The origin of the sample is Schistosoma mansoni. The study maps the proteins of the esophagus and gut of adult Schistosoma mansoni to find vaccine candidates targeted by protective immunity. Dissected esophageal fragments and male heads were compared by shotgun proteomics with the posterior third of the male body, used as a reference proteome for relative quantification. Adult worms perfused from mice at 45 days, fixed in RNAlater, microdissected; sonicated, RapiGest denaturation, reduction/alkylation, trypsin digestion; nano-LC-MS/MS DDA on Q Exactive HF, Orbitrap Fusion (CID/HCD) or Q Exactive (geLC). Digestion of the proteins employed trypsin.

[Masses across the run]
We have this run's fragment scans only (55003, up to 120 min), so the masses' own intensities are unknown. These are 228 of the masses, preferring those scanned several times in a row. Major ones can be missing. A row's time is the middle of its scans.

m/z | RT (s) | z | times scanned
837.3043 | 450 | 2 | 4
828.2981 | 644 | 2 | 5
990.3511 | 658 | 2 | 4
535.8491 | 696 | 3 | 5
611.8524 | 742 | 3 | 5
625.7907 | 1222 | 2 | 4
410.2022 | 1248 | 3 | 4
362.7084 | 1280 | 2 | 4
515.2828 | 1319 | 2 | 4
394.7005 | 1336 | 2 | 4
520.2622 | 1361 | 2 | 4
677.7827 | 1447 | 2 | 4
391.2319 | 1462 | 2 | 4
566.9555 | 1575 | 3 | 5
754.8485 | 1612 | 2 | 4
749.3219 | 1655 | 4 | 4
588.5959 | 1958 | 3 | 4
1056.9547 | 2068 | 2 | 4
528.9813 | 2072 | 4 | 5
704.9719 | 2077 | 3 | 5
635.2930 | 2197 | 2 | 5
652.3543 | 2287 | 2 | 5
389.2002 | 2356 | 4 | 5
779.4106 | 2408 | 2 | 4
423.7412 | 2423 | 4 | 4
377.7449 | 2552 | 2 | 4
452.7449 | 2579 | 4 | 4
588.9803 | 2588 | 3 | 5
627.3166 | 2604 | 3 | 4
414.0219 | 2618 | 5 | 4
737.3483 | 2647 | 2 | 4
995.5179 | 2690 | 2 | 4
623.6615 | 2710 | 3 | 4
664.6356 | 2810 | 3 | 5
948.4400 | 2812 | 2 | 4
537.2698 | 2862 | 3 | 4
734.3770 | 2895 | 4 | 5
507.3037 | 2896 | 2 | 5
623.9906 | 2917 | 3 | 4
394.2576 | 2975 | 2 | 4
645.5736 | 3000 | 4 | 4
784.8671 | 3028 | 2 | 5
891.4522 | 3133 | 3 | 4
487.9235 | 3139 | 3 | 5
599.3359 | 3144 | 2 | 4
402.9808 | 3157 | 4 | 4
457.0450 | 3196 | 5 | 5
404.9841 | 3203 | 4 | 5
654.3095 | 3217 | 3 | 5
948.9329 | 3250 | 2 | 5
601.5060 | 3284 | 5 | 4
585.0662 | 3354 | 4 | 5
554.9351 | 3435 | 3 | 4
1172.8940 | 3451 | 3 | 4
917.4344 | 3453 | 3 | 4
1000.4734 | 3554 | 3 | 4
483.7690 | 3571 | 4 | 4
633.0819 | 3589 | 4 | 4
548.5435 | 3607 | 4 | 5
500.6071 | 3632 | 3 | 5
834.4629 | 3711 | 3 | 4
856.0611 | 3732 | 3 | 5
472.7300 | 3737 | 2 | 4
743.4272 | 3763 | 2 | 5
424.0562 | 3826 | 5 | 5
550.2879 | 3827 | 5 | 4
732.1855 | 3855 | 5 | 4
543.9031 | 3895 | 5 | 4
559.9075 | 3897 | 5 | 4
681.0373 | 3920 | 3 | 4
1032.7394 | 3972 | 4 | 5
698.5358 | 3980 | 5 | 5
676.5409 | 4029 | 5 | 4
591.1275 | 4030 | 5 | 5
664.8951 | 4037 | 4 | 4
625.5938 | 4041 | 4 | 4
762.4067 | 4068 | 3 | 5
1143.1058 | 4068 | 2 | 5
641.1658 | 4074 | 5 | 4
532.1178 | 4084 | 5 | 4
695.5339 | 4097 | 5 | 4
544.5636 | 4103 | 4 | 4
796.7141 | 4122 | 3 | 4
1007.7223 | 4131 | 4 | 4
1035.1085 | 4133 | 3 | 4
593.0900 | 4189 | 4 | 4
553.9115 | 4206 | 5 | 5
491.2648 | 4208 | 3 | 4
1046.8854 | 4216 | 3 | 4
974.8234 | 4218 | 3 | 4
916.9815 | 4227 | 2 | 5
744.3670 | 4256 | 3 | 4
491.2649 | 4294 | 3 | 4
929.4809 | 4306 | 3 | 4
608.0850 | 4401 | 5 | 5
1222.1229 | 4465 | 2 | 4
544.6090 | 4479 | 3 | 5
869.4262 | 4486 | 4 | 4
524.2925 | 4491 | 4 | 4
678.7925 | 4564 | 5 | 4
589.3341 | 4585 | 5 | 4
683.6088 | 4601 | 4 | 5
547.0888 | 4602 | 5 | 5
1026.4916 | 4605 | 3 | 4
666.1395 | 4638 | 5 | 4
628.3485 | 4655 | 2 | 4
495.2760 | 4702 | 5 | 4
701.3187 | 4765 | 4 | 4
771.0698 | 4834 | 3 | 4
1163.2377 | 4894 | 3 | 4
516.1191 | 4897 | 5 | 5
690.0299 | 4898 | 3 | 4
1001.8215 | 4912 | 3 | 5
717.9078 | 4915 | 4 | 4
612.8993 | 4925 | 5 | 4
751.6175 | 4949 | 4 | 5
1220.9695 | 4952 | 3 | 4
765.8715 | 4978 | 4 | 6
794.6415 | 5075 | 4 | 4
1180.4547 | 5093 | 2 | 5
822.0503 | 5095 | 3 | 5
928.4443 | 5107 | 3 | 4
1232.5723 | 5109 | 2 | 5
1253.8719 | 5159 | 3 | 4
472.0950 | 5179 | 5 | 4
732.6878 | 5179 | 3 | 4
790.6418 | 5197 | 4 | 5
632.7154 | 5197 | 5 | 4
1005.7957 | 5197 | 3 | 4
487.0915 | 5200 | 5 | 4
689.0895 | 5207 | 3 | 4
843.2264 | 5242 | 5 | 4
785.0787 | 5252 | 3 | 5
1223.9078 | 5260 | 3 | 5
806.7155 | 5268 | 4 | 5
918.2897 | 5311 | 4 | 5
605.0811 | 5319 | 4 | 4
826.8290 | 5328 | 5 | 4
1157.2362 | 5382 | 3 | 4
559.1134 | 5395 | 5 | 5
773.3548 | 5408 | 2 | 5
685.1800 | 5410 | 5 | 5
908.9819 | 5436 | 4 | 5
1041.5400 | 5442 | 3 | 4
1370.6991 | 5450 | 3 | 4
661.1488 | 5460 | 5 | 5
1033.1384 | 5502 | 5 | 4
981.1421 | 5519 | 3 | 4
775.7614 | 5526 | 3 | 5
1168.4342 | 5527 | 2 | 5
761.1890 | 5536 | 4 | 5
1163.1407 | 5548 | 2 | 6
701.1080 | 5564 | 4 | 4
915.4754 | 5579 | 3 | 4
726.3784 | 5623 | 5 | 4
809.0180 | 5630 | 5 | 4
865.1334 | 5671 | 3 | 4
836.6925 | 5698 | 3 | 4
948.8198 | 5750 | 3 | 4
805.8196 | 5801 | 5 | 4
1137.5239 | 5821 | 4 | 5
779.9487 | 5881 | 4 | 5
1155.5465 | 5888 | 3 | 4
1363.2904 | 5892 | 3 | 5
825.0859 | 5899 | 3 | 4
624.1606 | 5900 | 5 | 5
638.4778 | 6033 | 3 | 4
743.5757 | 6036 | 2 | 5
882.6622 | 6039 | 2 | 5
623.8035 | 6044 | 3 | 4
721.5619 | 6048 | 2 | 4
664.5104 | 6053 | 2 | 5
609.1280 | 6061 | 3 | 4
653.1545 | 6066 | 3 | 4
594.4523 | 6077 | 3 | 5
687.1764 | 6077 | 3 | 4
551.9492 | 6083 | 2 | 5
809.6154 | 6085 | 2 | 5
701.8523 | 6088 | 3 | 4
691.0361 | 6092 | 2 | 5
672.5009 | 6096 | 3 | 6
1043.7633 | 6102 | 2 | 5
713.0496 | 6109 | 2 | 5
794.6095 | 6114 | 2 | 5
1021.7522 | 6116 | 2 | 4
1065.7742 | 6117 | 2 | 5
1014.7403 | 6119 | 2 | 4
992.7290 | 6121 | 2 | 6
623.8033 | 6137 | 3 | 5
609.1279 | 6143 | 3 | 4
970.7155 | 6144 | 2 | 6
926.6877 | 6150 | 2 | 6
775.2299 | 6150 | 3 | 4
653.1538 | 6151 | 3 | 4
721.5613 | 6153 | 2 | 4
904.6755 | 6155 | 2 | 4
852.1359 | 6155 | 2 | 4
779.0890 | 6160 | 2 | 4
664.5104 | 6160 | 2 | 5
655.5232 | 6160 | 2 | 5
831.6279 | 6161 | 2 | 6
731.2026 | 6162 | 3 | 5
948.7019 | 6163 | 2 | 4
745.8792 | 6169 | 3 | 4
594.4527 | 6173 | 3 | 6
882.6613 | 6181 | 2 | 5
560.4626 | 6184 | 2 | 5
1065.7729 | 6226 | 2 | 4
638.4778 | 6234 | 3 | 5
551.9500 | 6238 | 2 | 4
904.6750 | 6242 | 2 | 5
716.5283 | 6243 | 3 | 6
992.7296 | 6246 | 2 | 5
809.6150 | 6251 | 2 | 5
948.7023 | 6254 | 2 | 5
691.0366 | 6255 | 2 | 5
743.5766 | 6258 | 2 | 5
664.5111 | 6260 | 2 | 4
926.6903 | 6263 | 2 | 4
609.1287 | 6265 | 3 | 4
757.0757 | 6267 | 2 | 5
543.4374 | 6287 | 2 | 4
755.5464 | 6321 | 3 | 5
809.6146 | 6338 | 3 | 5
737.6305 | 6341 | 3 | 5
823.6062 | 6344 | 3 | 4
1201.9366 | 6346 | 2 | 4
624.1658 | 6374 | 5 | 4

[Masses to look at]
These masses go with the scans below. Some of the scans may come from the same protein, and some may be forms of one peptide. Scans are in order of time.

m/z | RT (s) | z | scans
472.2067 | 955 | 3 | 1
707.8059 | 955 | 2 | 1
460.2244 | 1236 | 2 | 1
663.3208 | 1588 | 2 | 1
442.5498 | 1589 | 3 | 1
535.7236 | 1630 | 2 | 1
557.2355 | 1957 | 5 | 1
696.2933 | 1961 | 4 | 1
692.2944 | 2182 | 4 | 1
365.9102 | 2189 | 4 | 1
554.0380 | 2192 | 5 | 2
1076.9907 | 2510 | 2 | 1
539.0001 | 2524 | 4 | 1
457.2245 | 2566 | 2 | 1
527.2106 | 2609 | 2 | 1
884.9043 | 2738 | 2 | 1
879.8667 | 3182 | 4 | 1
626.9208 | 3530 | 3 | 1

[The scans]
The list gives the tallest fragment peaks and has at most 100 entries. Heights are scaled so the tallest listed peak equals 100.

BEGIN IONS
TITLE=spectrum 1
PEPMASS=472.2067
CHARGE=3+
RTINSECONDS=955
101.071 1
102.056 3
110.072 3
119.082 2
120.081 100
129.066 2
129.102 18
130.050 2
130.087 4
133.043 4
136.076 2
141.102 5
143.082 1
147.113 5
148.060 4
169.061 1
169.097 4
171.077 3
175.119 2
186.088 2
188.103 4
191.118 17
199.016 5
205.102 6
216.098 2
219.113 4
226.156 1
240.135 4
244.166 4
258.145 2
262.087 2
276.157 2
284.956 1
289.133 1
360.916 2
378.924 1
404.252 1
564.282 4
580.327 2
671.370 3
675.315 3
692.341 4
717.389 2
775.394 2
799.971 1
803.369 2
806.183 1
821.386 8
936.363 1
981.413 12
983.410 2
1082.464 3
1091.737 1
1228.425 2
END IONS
Fragment matches: 147.11 is y1 +K; 276.16 is y2 +E; 404.25 is y3 +K; 564.28 is y4 +C(cam); 692.34 is y5 +Q; 821.39 is y6 +E; 981.41 is y7 +C(cam); 1082.46 is y8 +T; 219.11 is b2 +FA; 129.10 is y1-H2O; 130.09 is y1-NH3; 258.15 is y2-H2O; 675.32 is y5-NH3; 803.37 is y6-H2O; 191.12 is a2; 186.09 is internal-AN; 188.10 is internal-NT-CO; 216.10 is internal-NT; 262.09 is internal-TC(cam); 289.13 is internal-C(cam)K; 101.07 is imm(Q); 102.06 is imm(E); 120.08 is imm(F); 133.04 is imm(C(cam))
Leading candidate: FANTC(cam)EQC(cam)KEK, confident, 99%
From: LIMPETin (B1AAM6)

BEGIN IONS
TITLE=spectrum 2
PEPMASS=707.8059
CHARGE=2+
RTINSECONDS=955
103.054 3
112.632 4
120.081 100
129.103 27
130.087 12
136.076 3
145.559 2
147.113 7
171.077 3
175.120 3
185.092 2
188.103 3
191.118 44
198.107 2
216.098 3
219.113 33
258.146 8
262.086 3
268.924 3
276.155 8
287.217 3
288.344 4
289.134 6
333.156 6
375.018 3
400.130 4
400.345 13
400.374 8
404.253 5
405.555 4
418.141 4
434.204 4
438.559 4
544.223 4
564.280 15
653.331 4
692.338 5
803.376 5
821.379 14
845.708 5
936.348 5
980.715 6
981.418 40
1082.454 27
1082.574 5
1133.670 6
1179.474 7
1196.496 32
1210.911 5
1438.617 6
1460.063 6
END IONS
The same neutral mass as scan 1, in a different charge state and at about the same time. Shared peaks include scan 1's y1, y2, y3, y4, y5, y6, y7 and y8.
Fragment matches: 147.11 is y1 +K; 276.16 is y2 +E; 404.25 is y3 +K; 564.28 is y4 +C(cam); 692.34 is y5 +Q; 821.38 is y6 +E; 981.42 is y7 +C(cam); 1082.45 is y8 +T; 1196.50 is y9 +N; 219.11 is b2 +FA; 333.16 is b3 +N; 434.20 is b4 +T; 129.10 is y1-H2O; 130.09 is y1-NH3; 258.15 is y2-H2O; 803.38 is y6-H2O; 1179.47 is y9-NH3; 191.12 is a2; 188.10 is internal-NT-CO; 216.10 is internal-NT; 262.09 is internal-TC(cam); 289.13 is internal-C(cam)K; 400.13 is internal-C(cam)EQ-H2O; 418.14 is internal-C(cam)EQ; 120.08 is imm(F)
Leading candidate: FANTC(cam)EQC(cam)KEK, confident, 99%
From: LIMPETin (B1AAM6)

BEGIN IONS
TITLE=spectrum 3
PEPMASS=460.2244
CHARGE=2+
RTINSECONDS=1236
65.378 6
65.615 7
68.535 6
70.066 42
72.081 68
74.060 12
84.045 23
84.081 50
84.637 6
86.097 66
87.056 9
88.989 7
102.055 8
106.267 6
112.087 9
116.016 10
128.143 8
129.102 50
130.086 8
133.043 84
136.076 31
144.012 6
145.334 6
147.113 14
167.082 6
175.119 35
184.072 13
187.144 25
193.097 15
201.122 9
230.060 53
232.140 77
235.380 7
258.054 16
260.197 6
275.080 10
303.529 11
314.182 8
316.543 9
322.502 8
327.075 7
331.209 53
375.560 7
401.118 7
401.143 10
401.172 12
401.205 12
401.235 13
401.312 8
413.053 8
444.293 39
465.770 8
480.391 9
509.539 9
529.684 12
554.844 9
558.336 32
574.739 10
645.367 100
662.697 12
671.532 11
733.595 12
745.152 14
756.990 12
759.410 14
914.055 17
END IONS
Fragment matches: 175.12 is y1 +R; 232.14 is y2 +G; 331.21 is y3 +V; 444.29 is y4 +L; 558.34 is y5 +N; 645.37 is y6 +S; 759.41 is y7 +N; 275.08 is b2 +C(cam)N; 314.18 is y3-NH3; 258.05 is b2-NH3; 133.04 is a1; 72.08 is imm(V); 86.10 is imm(L/I); 87.06 is imm(N); 112.09 is imm(R-NH3)
Leading candidate: C(cam)NSNLVGR, confident, 99%
From: LIMPETin (B1AAM6)

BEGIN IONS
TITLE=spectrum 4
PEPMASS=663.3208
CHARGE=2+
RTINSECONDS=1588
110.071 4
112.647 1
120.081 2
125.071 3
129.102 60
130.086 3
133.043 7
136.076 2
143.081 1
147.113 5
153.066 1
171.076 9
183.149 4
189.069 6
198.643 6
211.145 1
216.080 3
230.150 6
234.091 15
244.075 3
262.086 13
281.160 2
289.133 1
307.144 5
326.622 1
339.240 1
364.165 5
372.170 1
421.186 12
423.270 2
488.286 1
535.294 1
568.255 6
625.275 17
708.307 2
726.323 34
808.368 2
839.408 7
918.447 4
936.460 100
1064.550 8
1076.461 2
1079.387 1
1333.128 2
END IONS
Fragment matches: 147.11 is y1 +K; 307.14 is y2 +C(cam); 364.17 is y3 +G; 421.19 is y4 +G; 568.26 is y5 +F; 625.28 is y6 +G; 726.32 is y7 +T; 839.41 is y8 +I; 936.46 is y9 +P; 1064.55 is y10 +K; 262.09 is b2 +C(cam)T; 129.10 is y1-H2O; 130.09 is y1-NH3; 289.13 is y2-H2O; 708.31 is y7-H2O; 918.45 is y9-H2O; 244.08 is b2-H2O; 372.17 is b3-H2O; 133.04 is a1; 234.09 is a2; 183.15 is internal-PI-CO; 211.15 is internal-PI; 230.15 is internal-TK; 339.24 is internal-KPI; 120.08 is imm(F)
Leading candidate: C(cam)TKPITGFGGC(cam)K, confident, 99%
From: LIMPETin (B1AAM6)

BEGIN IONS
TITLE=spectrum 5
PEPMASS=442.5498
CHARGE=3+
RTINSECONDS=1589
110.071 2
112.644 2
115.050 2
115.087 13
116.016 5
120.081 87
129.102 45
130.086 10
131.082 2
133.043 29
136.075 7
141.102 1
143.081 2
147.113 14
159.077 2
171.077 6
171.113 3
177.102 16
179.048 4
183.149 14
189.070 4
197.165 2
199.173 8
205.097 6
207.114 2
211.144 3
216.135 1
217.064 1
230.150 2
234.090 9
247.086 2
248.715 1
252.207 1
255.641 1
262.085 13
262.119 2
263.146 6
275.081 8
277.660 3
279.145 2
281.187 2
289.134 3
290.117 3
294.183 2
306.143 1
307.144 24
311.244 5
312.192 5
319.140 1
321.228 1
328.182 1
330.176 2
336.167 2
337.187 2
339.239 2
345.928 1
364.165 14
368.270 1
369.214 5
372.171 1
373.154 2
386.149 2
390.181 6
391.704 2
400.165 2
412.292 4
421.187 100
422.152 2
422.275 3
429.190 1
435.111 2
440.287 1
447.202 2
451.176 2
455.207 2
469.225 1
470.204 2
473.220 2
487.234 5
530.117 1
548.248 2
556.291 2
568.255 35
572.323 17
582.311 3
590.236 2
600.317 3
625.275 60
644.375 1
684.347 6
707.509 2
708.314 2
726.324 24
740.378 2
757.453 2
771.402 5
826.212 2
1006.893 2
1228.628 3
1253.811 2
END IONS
Same neutral mass as scan 4, at another charge and at about the same time. Shared peaks include scan 4's b2, y1, y2, y3, y4, y5, y6 and y7.
Fragment matches: 147.11 is y1 +K; 307.14 is y2 +C(cam); 364.17 is y3 +G; 421.19 is y4 +G; 568.26 is y5 +F; 625.28 is y6 +G; 726.32 is y7 +T; 262.09 is b2 +C(cam)T; 390.18 is b3 +K; 487.23 is b4 +P; 600.32 is b5 +I; 129.10 is y1-H2O; 130.09 is y1-NH3; 289.13 is y2-H2O; 290.12 is y2-NH3; 708.31 is y7-H2O; 372.17 is b3-H2O; 373.15 is b3-NH3; 469.23 is b4-H2O; 470.20 is b4-NH3; 582.31 is b5-H2O; 740.38 is b7-H2O; 133.04 is a1; 234.09 is a2; 572.32 is a5; 115.05 is internal-GG; 131.08 is internal-TG-CO; 159.08 is internal-TG; 177.10 is internal-GF-CO; 183.15 is internal-PI-CO; 205.10 is internal-GF; 211.14 is internal-PI; 230.15 is internal-TK; 262.12 is internal-GFG; 275.08 is internal-GGC(cam); 294.18 is internal-PIT-H2O; 306.14 is internal-TGF; 312.19 is internal-PIT; 319.14 is internal-GFGG; 339.24 is internal-KPI; 369.21 is internal-PITG; 422.15 is internal-FGGC(cam); 440.29 is internal-TKPI; 120.08 is imm(F)
Leading candidate: C(cam)TKPITGFGGC(cam)K, confident, 99%
From: LIMPETin (B1AAM6)

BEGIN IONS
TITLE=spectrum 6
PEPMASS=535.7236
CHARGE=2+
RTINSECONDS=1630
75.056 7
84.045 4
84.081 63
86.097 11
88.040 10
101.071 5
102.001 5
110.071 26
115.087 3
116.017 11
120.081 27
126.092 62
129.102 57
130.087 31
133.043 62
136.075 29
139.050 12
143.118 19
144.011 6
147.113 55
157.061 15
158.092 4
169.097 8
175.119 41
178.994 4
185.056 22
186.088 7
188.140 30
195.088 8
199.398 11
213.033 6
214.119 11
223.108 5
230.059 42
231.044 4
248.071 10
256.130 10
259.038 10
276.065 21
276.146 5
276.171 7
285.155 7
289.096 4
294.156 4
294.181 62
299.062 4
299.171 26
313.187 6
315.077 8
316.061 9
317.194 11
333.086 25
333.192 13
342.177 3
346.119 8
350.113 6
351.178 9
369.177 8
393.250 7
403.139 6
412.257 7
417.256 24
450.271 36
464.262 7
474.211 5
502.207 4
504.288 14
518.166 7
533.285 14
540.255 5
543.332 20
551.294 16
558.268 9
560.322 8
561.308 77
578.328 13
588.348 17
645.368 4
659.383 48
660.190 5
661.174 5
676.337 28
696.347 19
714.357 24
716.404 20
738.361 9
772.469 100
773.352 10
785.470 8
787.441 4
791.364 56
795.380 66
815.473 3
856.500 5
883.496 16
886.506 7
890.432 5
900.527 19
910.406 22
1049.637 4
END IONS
Fragment matches: 147.11 is y1 +K; 294.18 is y2 +F; 393.25 is y3 +V; 450.27 is y4 +G; 578.33 is y5 +Q; 738.36 is y6 +C(cam); 795.38 is y7 +G; 910.41 is y8 +D; 276.07 is b2 +C(cam)D; 333.09 is b3 +G; 129.10 is y1-H2O; 130.09 is y1-NH3; 276.17 is y2-H2O; 561.31 is y5-NH3; 315.08 is b3-H2O; 660.19 is b6-H2O; 661.17 is b6-NH3; 133.04 is a1; 248.07 is a2; 285.16 is internal-QGV; 346.12 is internal-GC(cam)Q; 403.14 is internal-GC(cam)QG; 84.05 is imm(Q-NH3); 84.08 is imm(K-NH3); 88.04 is imm(D); 101.07 is imm(Q); 120.08 is imm(F)
Leading candidate: C(cam)DGC(cam)QGVFK, confident, 99%
From: LIMPETin (B1AAM6)
Looks chimeric with: GVHGLSYVDDGSGGKR (3+, m/z 535.27): 175.12 is y1; 294.16 is b3; 351.18 is b4; 417.26 is y4; 464.26 is b5; 504.29 is y5; 551.29 is b6; 676.34 is y7; 714.36 is b7; 791.36 is y8; 890.43 is y9

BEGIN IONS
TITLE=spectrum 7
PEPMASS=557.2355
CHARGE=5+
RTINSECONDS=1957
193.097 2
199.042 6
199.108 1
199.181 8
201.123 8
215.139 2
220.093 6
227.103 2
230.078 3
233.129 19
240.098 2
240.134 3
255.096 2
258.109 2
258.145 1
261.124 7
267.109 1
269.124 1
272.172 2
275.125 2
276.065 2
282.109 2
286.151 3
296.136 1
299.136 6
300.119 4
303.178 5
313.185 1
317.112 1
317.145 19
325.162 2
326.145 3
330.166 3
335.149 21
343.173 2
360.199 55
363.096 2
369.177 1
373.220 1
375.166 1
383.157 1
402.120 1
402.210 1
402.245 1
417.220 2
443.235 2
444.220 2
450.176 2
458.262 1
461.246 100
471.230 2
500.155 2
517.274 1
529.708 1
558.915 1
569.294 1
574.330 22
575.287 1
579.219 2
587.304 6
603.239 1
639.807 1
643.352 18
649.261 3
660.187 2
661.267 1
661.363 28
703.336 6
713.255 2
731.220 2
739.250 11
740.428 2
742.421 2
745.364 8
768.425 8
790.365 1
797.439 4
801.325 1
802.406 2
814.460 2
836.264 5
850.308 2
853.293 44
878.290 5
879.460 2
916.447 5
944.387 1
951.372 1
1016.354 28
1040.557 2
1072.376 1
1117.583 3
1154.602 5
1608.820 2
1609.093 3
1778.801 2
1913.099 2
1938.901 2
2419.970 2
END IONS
Fragment matches: 303.18 is y2 +QR; 360.20 is y3 +G; 461.25 is y4 +T; 574.33 is y5 +L; 661.36 is y6 +S; 713.26 is b5; 850.31 is b6 +H; 286.15 is y2-NH3; 343.17 is y3-NH3; 443.24 is y4-H2O; 444.22 is y4-NH3; 643.35 is y6-H2O; 742.42 is y7-H2O; 255.10 is b2-CH4SO; 383.16 is b3-CH4SO; 649.26 is b5-CH4SO; 944.39 is b8-CH4SO; 201.12 is internal-SL; 215.14 is internal-LT; 240.10 is internal-EQ-H2O; 258.11 is internal-EQ; 267.11 is internal-EH; 275.13 is internal-HH; 276.07 is internal-C(cam)D; 296.14 is internal-HTG; 363.10 is internal-SC(cam)D; 500.16 is internal-HSC(cam)D
Leading candidate: (ac)-M(ox)EQEHHTGHFAC(cam)HSC(cam)DVSLTGQR, fairly confident, 90%
From: LIMPETin (B1AAM6)

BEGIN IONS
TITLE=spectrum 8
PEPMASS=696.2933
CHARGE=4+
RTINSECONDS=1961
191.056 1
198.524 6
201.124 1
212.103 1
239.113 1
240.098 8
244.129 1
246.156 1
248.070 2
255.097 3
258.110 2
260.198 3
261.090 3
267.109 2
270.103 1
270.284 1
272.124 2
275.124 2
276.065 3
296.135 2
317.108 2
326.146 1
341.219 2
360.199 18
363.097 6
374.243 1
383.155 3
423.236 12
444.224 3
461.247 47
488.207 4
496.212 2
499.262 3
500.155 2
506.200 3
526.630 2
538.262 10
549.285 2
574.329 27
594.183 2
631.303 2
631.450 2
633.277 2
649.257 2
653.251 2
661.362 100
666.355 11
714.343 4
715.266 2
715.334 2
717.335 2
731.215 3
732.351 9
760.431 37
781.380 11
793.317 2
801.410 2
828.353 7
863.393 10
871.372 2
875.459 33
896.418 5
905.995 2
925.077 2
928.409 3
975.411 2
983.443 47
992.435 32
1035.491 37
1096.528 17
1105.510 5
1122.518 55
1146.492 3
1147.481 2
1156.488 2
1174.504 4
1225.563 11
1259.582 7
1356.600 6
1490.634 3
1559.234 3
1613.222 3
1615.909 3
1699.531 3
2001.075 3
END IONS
The same neutral mass as scan 7, at another charge and at about the same time. Recurring here: scan 7's y3, y4, y5 and y6.
Fragment matches: 360.20 is y3 +GQR; 461.25 is y4 +T; 574.33 is y5 +L; 661.36 is y6 +S; 760.43 is y7 +V; 875.46 is y8 +D; 1035.49 is y9 +C(cam); 1122.52 is y10 +S; 1259.58 is y11 +H; 1490.63 is y13 +AC(cam); 444.22 is y4-NH3; 255.10 is b2-CH4SO; 383.16 is b3-CH4SO; 649.26 is b5-CH4SO; 201.12 is internal-SL; 239.11 is internal-HT; 240.10 is internal-EQ-H2O; 248.07 is internal-SC(cam); 258.11 is internal-EQ; 267.11 is internal-EH; 275.12 is internal-HH; 276.07 is internal-C(cam)D; 296.14 is internal-HTG; 363.10 is internal-SC(cam)D; 500.16 is internal-HSC(cam)D
Leading candidate: (ac)-M(ox)EQEHHTGHFAC(cam)HSC(cam)DVSLTGQR, fairly confident, 90%
From: LIMPETin (B1AAM6)
Looks chimeric with: KGESQTTMELSDDKDFTR (3+, m/z 696.66): 423.24 is y3; 538.26 is y4; 631.30 is b6; 666.36 is y5; 732.35 is b7; 781.38 is y6; 863.39 is b8; 983.44 is y8; 992.44 is b9; 1096.53 is y9; 1225.56 is y10

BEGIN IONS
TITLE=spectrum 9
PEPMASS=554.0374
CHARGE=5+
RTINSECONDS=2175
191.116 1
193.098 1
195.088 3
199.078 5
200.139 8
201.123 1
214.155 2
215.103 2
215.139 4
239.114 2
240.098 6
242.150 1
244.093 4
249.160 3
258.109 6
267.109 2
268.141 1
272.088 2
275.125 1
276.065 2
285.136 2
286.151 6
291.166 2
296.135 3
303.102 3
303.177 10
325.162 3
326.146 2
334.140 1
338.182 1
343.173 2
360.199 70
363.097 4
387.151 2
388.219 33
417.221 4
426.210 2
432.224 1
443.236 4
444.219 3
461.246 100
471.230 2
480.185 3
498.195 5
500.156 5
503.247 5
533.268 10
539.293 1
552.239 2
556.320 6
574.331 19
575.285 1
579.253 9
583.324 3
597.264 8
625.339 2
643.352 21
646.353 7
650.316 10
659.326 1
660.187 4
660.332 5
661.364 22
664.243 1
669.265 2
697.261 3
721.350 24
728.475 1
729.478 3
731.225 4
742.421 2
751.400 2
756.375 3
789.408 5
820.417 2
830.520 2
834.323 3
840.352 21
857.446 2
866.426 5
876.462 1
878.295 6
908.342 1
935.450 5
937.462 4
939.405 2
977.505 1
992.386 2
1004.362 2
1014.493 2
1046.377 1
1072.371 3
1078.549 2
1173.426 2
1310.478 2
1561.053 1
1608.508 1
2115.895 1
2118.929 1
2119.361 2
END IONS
Against scan 7, this peptide measures about 15.99 Da lighter. Recurring here: that scan's y2, y3, y4, y5 and y6. Moved by the same mass: that scan's b5 to 697.26, b6 to 834.32.
Fragment matches: 303.18 is y2 +QR; 360.20 is y3 +G; 461.25 is y4 +T; 574.33 is y5 +L; 661.36 is y6 +S; 303.10 is b2 +(ac)-ME; 697.26 is b5 +QEH; 834.32 is b6 +H; 992.39 is b8 +TG; 286.15 is y2-NH3; 343.17 is y3-NH3; 443.24 is y4-H2O; 444.22 is y4-NH3; 556.32 is y5-H2O; 643.35 is y6-H2O; 742.42 is y7-H2O; 857.45 is y8-H2O; 669.27 is a5; 195.09 is internal-GH; 201.12 is internal-SL; 215.10 is internal-DV; 215.14 is internal-LT; 239.11 is internal-HT; 240.10 is internal-EQ-H2O; 258.11 is internal-EQ; 267.11 is internal-EH; 275.13 is internal-HH; 276.07 is internal-C(cam)D; 285.14 is internal-HF; 296.14 is internal-HTG; 363.10 is internal-SC(cam)D; 387.15 is internal-EQE; 500.16 is internal-HSC(cam)D
Leading candidate: (ac)-MEQEHHTGHFAC(cam)HSC(cam)DVSLTGQR, fairly confident, 90%
From: LIMPETin (B1AAM6)

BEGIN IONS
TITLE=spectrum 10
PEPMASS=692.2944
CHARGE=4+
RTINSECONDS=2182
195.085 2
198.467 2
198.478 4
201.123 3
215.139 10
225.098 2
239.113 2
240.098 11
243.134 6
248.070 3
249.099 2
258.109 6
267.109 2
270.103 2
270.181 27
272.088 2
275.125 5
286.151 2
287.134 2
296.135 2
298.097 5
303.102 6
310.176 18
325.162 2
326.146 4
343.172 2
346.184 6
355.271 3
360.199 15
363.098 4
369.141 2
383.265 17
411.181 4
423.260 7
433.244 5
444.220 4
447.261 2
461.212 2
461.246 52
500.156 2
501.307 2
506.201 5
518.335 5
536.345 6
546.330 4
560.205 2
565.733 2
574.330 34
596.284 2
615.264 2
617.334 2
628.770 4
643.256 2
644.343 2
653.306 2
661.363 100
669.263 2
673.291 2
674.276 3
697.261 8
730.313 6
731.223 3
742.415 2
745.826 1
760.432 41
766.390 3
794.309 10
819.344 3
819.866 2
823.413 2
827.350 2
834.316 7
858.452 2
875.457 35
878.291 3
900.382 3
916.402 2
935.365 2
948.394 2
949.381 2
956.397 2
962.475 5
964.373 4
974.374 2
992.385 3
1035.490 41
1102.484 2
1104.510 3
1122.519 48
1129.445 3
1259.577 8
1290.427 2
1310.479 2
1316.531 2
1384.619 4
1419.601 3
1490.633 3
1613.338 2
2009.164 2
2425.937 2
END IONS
The same neutral mass as scan 9, at another charge and at about the same time. Shared peaks include that scan's b2, b5, b6, b8, y3, y4, y5 and y6.
Fragment matches: 360.20 is y3 +GQR; 461.25 is y4 +T; 574.33 is y5 +L; 661.36 is y6 +S; 760.43 is y7 +V; 875.46 is y8 +D; 1035.49 is y9 +C(cam); 1122.52 is y10 +S; 1259.58 is y11 +H; 1419.60 is y12 +C(cam); 1490.63 is y13 +A; 745.83 is y13 2+; 916.40 is y16 2+ +GHF; 303.10 is b2 +(ac)-ME; 560.21 is b4 +QE; 697.26 is b5 +H; 834.32 is b6 +H; 935.37 is b7 +T; 992.39 is b8 +G; 1129.45 is b9 +H; 674.28 is b11 2+ +FA; 286.15 is y2-NH3; 343.17 is y3-NH3; 444.22 is y4-NH3; 742.42 is y7-H2O; 1104.51 is y10-H2O; 974.37 is b8-H2O; 669.26 is a5; 201.12 is internal-SL; 215.14 is internal-LT; 225.10 is internal-HS; 239.11 is internal-HT; 240.10 is internal-EQ-H2O; 248.07 is internal-SC(cam); 249.10 is internal-EH-H2O; 258.11 is internal-EQ; 267.11 is internal-EH; 270.10 is internal-C(cam)H-CO; 275.13 is internal-HH; 287.13 is internal-TGQ; 296.14 is internal-HTG; 298.10 is internal-C(cam)H; 363.10 is internal-SC(cam)D; 500.16 is internal-HSC(cam)D
Leading candidate: (ac)-MEQEHHTGHFAC(cam)HSC(cam)DVSLTGQR, confident, 99%
From: LIMPETin (B1AAM6)

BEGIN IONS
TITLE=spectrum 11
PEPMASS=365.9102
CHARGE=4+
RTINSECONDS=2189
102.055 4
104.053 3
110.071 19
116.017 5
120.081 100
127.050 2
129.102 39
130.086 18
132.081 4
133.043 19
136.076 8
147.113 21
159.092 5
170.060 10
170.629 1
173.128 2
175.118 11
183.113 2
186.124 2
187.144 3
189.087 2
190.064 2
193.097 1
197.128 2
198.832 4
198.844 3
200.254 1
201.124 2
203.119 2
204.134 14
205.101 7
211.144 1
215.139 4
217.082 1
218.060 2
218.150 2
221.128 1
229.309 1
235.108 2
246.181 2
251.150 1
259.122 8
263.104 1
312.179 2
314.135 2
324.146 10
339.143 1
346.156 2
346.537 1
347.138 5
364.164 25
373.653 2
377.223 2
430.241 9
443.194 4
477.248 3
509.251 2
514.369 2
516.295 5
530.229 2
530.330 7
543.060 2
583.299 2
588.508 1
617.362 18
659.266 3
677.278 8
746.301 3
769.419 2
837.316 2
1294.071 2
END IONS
Fragment matches: 147.11 is y1 +K; 204.13 is y2 +G; 364.16 is y3 +C(cam); 477.25 is y4 +L; 324.15 is b2 +HW; 677.28 is b5 +HSE; 339.14 is b5 2+; 837.32 is b6 +C(cam); 129.10 is y1-H2O; 130.09 is y1-NH3; 186.12 is y2-H2O; 346.16 is y3-H2O; 347.14 is y3-NH3; 443.19 is b3-H2O; 530.23 is b4-H2O; 659.27 is b5-H2O; 189.09 is internal-SE-CO; 190.06 is internal-C(cam)G-CO; 217.08 is internal-SE; 218.06 is internal-C(cam)G; 102.06 is imm(E); 110.07 is imm(H); 120.08 is imm(F); 133.04 is imm(C(cam)); 159.09 is imm(W)
Leading candidate: HWHSEC(cam)FLC(cam)GK, confident, 99%
From: LIMPETin (B1AAM6)

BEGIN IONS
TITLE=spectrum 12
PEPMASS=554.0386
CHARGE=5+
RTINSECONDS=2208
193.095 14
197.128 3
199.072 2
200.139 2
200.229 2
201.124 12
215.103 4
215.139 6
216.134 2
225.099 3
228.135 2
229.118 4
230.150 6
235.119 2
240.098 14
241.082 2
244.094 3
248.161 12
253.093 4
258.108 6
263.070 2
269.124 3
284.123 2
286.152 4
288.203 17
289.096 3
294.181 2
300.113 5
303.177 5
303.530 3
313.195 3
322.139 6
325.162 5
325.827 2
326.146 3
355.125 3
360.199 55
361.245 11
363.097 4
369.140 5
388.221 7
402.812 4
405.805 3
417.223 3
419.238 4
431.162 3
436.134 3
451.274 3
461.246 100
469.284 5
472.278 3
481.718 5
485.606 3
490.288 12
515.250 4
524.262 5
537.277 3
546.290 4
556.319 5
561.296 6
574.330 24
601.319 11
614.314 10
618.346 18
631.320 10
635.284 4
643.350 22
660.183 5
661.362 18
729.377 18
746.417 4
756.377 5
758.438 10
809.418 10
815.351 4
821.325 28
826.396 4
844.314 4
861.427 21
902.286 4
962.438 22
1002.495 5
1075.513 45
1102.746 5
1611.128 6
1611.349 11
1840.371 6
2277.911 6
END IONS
Same precursor as scan 9. Recurring here: scan 9's y2, y3, y4, y5 and y6.
Fragment matches: 303.18 is y2 +QR; 360.20 is y3 +G; 461.25 is y4 +T; 574.33 is y5 +L; 661.36 is y6 +S; 431.16 is b3 +(ac)-MEQ; 286.15 is y2-NH3; 556.32 is y5-H2O; 643.35 is y6-H2O; 363.10 is internal-SC(cam)D
Leading candidate: (ac)-MEQEHHTGHFAC(cam)HSC(cam)DVSLTGQR, fairly confident, 90%
From: LIMPETin (B1AAM6)

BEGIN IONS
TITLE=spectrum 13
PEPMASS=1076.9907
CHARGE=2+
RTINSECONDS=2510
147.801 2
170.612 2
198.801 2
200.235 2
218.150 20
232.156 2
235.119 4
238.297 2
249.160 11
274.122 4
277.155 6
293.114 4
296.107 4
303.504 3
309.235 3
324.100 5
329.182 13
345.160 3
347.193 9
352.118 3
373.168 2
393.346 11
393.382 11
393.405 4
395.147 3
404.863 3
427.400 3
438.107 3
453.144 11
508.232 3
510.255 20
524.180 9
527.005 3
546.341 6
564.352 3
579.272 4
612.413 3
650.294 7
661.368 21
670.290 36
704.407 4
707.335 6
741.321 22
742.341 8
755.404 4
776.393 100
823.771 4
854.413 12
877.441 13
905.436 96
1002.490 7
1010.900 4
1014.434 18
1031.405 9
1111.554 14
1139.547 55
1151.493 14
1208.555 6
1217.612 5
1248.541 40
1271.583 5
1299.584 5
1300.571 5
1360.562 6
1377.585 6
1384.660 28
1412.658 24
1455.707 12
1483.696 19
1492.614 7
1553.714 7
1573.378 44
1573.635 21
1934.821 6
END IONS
Fragment matches: 218.15 is y2 +AK; 347.19 is y3 +E; 510.26 is y4 +Y; 670.29 is y5 +C(cam); 741.32 is y6 +A; 854.41 is y7 +L; 1014.43 is y8 +C(cam); 1151.49 is y9 +H; 1248.54 is y10 +P; 1377.59 is y11 +E; 1492.61 is y12 +D; 277.16 is b2 +YI; 546.34 is b4 +LR; 661.37 is b5 +D; 776.39 is b6 +D; 905.44 is b7 +E; 1002.49 is b8 +P; 1139.55 is b9 +H; 1299.58 is b10 +C(cam); 650.29 is b10 2+; 1412.66 is b11 +L; 1483.70 is b12 +A; 742.34 is b12 2+; 329.18 is y3-H2O; 1360.56 is y11-NH3; 249.16 is a2; 877.44 is a7; 1111.55 is a9; 1271.58 is a10; 1384.66 is a11; 1455.71 is a12; 235.12 is internal-PH; 274.12 is internal-C(cam)L; 293.11 is internal-YE; 296.11 is internal-C(cam)Y-CO; 324.10 is internal-C(cam)Y; 345.16 is internal-C(cam)LA; 395.15 is internal-PHC(cam); 453.14 is internal-C(cam)YE; 508.23 is internal-PHC(cam)L; 524.18 is internal-AC(cam)YE; 579.27 is internal-PHC(cam)LA
Leading candidate: YILRDDEPHC(cam)LAC(cam)YEAK, confident, 99%
From: LIMPETin (B1AAM6)

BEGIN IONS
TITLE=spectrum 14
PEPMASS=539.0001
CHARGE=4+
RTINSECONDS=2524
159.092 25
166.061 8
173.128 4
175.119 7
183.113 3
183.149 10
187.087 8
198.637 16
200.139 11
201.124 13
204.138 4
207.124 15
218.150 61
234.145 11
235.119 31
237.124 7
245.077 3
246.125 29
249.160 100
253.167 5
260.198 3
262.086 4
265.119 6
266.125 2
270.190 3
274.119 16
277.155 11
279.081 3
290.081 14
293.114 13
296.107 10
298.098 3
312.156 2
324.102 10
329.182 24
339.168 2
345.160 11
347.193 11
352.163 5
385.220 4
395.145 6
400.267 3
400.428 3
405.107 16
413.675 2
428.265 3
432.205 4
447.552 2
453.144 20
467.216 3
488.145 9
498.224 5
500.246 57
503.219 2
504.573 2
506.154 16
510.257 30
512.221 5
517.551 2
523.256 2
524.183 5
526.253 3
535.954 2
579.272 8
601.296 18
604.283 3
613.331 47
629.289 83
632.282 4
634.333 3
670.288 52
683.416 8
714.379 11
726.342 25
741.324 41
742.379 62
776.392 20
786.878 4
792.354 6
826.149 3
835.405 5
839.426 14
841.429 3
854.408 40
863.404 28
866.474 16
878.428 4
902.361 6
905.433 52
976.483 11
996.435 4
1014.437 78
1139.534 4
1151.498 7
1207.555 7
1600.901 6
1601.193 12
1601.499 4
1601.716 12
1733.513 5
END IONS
Same neutral mass as scan 13, at another charge and at about the same time. The peaks in common include that scan's y2, y3, y4, y5, y6, y7, y8 and y9.
Fragment matches: 218.15 is y2 +AK; 347.19 is y3 +E; 510.26 is y4 +Y; 670.29 is y5 +C(cam); 741.32 is y6 +A; 854.41 is y7 +L; 1014.44 is y8 +C(cam); 1151.50 is y9 +H; 277.16 is b2 +YI; 776.39 is b6; 905.43 is b7 +E; 200.14 is y2-H2O; 201.12 is y2-NH3; 329.18 is y3-H2O; 996.44 is y8-H2O; 249.16 is a2; 345.16 is internal-C(cam)LA; 385.22 is internal-LRD; 453.14 is internal-C(cam)YE; 500.25 is internal-LRDD; 524.18 is internal-AC(cam)YE; 579.27 is internal-PHC(cam)LA
Leading candidate: YILRDDEPHC(cam)LAC(cam)YEAK, confident, 99%
From: LIMPETin (B1AAM6)
Looks chimeric with: C(cam)EDTISWLDVHQSAEKHEYESK (5+, m/z 539.05): 234.15 is y2; 290.08 is b2; 405.11 is b3; 506.15 is b4; 526.25 is y4; 792.35 is y6; 1207.56 is y10

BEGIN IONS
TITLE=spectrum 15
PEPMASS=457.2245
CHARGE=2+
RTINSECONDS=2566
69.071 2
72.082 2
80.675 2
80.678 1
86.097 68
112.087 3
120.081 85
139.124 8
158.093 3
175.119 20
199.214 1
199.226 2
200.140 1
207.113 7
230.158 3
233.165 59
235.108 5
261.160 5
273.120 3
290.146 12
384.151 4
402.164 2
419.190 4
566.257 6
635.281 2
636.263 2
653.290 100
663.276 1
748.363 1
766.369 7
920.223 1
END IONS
Fragment matches: 175.12 is y1 +R; 290.15 is y2 +D; 419.19 is y3 +E; 566.26 is y4 +F; 653.29 is y5 +S; 766.37 is y6 +I; 261.16 is b2 +FI; 158.09 is y1-NH3; 273.12 is y2-NH3; 402.16 is y3-NH3; 635.28 is y5-H2O; 636.26 is y5-NH3; 748.36 is y6-H2O; 233.17 is a2; 207.11 is internal-SF-CO; 235.11 is internal-SF; 86.10 is imm(L/I); 112.09 is imm(R-NH3); 120.08 is imm(F)
Leading candidate: FISFEDR, confident, 99%
From: LIMPETin (B1AAM6)

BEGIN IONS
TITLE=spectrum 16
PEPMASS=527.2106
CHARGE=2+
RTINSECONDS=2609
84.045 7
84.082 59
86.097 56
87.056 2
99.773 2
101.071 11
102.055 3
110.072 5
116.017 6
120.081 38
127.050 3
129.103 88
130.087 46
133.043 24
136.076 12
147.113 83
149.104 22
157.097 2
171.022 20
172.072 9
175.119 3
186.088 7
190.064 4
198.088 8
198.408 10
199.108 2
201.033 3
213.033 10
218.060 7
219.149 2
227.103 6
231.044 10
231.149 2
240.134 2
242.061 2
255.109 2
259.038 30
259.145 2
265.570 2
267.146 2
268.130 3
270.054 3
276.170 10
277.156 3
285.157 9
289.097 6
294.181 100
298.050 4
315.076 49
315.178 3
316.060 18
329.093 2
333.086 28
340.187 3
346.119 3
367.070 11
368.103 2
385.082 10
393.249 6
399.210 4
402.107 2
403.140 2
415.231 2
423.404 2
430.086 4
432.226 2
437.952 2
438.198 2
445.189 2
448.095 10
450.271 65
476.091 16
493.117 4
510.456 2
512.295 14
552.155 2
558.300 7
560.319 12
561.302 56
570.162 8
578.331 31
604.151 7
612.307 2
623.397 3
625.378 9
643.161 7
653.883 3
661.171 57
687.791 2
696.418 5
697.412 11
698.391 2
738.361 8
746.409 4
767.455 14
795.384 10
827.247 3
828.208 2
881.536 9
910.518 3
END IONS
Compared with scan 6, this peptide measures about 17.03 Da lighter. The peaks in common include that scan's y1, y2, y3, y4, y5, y6 and y7. Moved by the same mass: that scan's b2 to 259.04, b3 to 316.06.
Fragment matches: 147.11 is y1 +K; 294.18 is y2 +F; 393.25 is y3 +V; 450.27 is y4 +G; 578.33 is y5 +Q; 738.36 is y6 +C(cam); 795.38 is y7 +G; 259.04 is b2 +C(pyrocam)D; 316.06 is b3 +G; 476.09 is b4 +C(cam); 604.15 is b5 +Q; 661.17 is b6 +G; 129.10 is y1-H2O; 130.09 is y1-NH3; 276.17 is y2-H2O; 277.16 is y2-NH3; 561.30 is y5-NH3; 298.05 is b3-H2O; 643.16 is b6-H2O; 116.02 is a1; 231.04 is a2; 448.10 is a4; 157.10 is internal-GV; 186.09 is internal-QG; 190.06 is internal-GC(cam)-CO; 218.06 is internal-GC(cam); 285.16 is internal-QGV; 289.10 is internal-C(cam)Q; 333.09 is internal-DGC(cam); 346.12 is internal-GC(cam)Q; 403.14 is internal-GC(cam)QG; 432.23 is internal-QGVF; 445.19 is internal-C(cam)QGV; 84.05 is imm(Q-NH3); 84.08 is imm(K-NH3); 101.07 is imm(Q); 120.08 is imm(F); 133.04 is imm(C(cam))
Leading candidate: C(pyrocam)DGC(cam)QGVFK, leaning, 75%
From: LIMPETin (B1AAM6), if the peptide is right

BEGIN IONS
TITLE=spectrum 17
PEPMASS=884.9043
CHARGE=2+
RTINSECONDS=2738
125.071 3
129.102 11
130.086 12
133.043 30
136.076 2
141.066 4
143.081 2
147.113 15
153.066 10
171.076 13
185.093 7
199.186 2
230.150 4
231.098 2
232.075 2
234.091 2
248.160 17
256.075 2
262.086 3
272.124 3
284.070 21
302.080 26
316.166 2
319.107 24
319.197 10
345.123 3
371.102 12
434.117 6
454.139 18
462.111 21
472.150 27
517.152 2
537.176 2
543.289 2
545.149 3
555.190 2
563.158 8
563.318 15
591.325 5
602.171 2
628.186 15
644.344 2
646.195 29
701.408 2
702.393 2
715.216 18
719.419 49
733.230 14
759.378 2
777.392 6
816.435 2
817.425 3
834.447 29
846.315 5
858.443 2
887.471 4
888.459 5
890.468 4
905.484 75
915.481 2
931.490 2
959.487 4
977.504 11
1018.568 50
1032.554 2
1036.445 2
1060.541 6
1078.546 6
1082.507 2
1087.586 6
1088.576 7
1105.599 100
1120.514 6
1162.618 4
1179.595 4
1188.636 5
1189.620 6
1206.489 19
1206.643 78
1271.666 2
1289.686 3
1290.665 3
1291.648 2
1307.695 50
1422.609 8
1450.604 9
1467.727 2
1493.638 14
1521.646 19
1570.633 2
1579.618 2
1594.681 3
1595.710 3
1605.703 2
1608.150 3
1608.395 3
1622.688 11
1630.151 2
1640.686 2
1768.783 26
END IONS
Fragment matches: 147.11 is y1 +K; 248.16 is y2 +T; 319.20 is y3 +A; 563.32 is y5 +PF; 719.42 is y6 +R; 834.45 is y7 +D; 905.48 is y8 +A; 1018.57 is y9 +L; 1105.60 is y10 +S; 1206.64 is y11 +T; 1307.70 is y12 +T; 1467.73 is y13 +C(cam); 302.08 is b3 +C(pyrocam)SA; 462.11 is b4 +C(cam); 563.16 is b5 +T; 1206.49 is b11; 1450.60 is b13 +PF; 1521.65 is b14 +A; 1622.69 is b15 +T; 129.10 is y1-H2O; 130.09 is y1-NH3; 230.15 is y2-H2O; 701.41 is y6-H2O; 702.39 is y6-NH3; 816.44 is y7-H2O; 817.43 is y7-NH3; 887.47 is y8-H2O; 888.46 is y8-NH3; 1087.59 is y10-H2O; 1088.58 is y10-NH3; 1188.64 is y11-H2O; 1189.62 is y11-NH3; 1289.69 is y12-H2O; 1290.67 is y12-NH3; 284.07 is b3-H2O; 545.15 is b5-H2O; 646.20 is b6-H2O; 733.23 is b7-H2O; 846.32 is b8-H2O; 434.12 is a4; 1422.61 is a13; 232.08 is internal-AC(cam); 234.09 is internal-C(cam)T-CO; 262.09 is internal-C(cam)T; 316.17 is internal-PFA; 319.11 is internal-SAC(cam); 133.04 is imm(C(cam))
Leading candidate: C(pyrocam)SAC(cam)TTSLADRPFATK, leaning, 70%
From: LIMPETin (B1AAM6), if the peptide is right

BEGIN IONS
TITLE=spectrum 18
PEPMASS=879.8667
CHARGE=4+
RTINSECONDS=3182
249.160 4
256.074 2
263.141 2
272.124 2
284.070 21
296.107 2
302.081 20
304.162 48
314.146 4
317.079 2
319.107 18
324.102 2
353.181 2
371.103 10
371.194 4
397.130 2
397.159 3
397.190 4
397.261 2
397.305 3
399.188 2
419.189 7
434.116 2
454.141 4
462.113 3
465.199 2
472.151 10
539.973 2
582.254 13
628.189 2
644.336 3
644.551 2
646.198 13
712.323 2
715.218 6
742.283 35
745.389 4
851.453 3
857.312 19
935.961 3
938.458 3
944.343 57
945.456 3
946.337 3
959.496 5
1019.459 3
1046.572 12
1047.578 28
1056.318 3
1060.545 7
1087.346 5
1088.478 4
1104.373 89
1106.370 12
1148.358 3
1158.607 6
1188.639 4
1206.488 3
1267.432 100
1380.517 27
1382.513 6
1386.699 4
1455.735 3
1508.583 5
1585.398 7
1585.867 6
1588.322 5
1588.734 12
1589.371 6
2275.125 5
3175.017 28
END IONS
Fragment matches: 304.16 is y2 +ER; 419.19 is y3 +D; 582.25 is y4 +Y; 742.28 is y5 +C(cam); 857.31 is y6 +D; 944.34 is y7 +S; 1104.37 is y8 +C(cam); 1267.43 is y9 +Y; 1380.52 is y10 +L; 1508.58 is y11 +Q; 302.08 is b3 +C(pyrocam)SA; 462.11 is b4 +C(cam); 1206.49 is b11; 1087.35 is y8-NH3; 284.07 is b3-H2O; 646.20 is b6-H2O; 434.12 is a4; 296.11 is internal-YC(cam)-CO; 319.11 is internal-SAC(cam); 324.10 is internal-YC(cam); 353.18 is internal-EQL-H2O; 371.19 is internal-EQL
Leading candidate: C(pyrocam)SAC(cam)TTSLADRPFATKEEQLYC(cam)SDC(cam)YDER, tentative, 40%
From: LIMPETin (B1AAM6), if the peptide is right

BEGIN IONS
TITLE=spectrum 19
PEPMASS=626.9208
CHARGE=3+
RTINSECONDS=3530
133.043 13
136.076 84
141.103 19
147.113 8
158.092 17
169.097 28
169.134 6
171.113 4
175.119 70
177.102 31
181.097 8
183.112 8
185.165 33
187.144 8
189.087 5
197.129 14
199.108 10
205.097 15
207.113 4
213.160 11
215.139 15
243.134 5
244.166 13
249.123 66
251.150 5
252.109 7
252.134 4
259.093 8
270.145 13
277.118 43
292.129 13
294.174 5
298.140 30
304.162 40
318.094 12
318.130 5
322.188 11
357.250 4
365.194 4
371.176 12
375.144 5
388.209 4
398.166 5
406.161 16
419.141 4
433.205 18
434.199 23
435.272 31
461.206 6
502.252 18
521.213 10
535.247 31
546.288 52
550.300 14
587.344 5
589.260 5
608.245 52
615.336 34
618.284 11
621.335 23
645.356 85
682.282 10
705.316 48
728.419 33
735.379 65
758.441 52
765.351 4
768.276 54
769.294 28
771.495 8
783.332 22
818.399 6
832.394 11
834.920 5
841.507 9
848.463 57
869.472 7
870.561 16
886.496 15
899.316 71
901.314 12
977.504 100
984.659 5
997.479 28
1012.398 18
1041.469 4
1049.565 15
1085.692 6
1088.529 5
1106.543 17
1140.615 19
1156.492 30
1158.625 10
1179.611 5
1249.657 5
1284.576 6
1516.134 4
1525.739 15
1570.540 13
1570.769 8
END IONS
Fragment matches: 175.12 is y1 +R; 521.21 is y4 +EC(cam)G; 608.25 is y5 +S; 768.28 is y6 +C(cam); 899.32 is y7 +M; 1012.40 is y8 +I; 205.10 is b2 +GF; 158.09 is y1-NH3; 375.14 is y3-NH3; 177.10 is a2; 133.04 is imm(C(cam))
Leading candidate: GFLTSDDMIMC(cam)SEC(cam)GR, fairly confident, 90%
From: LIMPETin (B1AAM6)
Looks chimeric with: IHHNILLSETPAEYQIVIEER (4+, m/z 626.83): 251.15 is b2; 304.16 is y2; 388.21 is b3; 433.21 is y3; 502.25 is b4; 546.29 is y4; 615.34 is b5; 645.36 is y5; 728.42 is b6; 758.44 is y6; 841.51 is b7; 886.50 is y7; 1049.57 is y8; 1158.63 is b10

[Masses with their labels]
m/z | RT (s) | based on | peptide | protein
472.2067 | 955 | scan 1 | FANTC(cam)EQC(cam)KEK | LIMPETin (B1AAM6)
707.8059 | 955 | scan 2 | FANTC(cam)EQC(cam)KEK | LIMPETin (B1AAM6)
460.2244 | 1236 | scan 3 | C(cam)NSNLVGR | LIMPETin (B1AAM6)
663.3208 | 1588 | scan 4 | C(cam)TKPITGFGGC(cam)K | LIMPETin (B1AAM6)
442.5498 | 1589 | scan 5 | C(cam)TKPITGFGGC(cam)K | LIMPETin (B1AAM6)
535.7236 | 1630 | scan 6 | C(cam)DGC(cam)QGVFK | LIMPETin (B1AAM6)
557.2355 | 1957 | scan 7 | (ac)-M(ox)EQEHHTGHFAC(cam)HSC(cam)DVSLTGQR | LIMPETin (B1AAM6)
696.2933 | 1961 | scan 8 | (ac)-M(ox)EQEHHTGHFAC(cam)HSC(cam)DVSLTGQR | LIMPETin (B1AAM6)
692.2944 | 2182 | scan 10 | (ac)-MEQEHHTGHFAC(cam)HSC(cam)DVSLTGQR | LIMPETin (B1AAM6)
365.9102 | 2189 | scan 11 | HWHSEC(cam)FLC(cam)GK | LIMPETin (B1AAM6)
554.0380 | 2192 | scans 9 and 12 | (ac)-MEQEHHTGHFAC(cam)HSC(cam)DVSLTGQR | LIMPETin (B1AAM6)
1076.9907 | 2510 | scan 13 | YILRDDEPHC(cam)LAC(cam)YEAK | LIMPETin (B1AAM6)
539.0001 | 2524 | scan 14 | YILRDDEPHC(cam)LAC(cam)YEAK | LIMPETin (B1AAM6)
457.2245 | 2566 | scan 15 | FISFEDR | LIMPETin (B1AAM6)
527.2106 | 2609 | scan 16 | C(pyrocam)DGC(cam)QGVFK (uncertain) | LIMPETin (B1AAM6), if the peptide is right
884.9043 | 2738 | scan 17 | C(pyrocam)SAC(cam)TTSLADRPFATK (uncertain) | LIMPETin (B1AAM6), if the peptide is right
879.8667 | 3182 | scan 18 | C(pyrocam)SAC(cam)TTSLADRPFATKEEQLYC(cam)SDC(cam)YDER (only a guess) | LIMPETin (B1AAM6), if the peptide is right
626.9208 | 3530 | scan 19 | GFLTSDDMIMC(cam)SEC(cam)GR | LIMPETin (B1AAM6)

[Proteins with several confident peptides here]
- Scans 1, 2, 3, 4, 5, 6, 7, 8, 9, 10, 11, 12, 13, 14, 15 and 19: 9 peptides of LIMPETin (B1AAM6). These scans cover residues 275-325, 380-388 and 503-556 of its 556 residues. Scans 16, 17 and 18 may belong here too.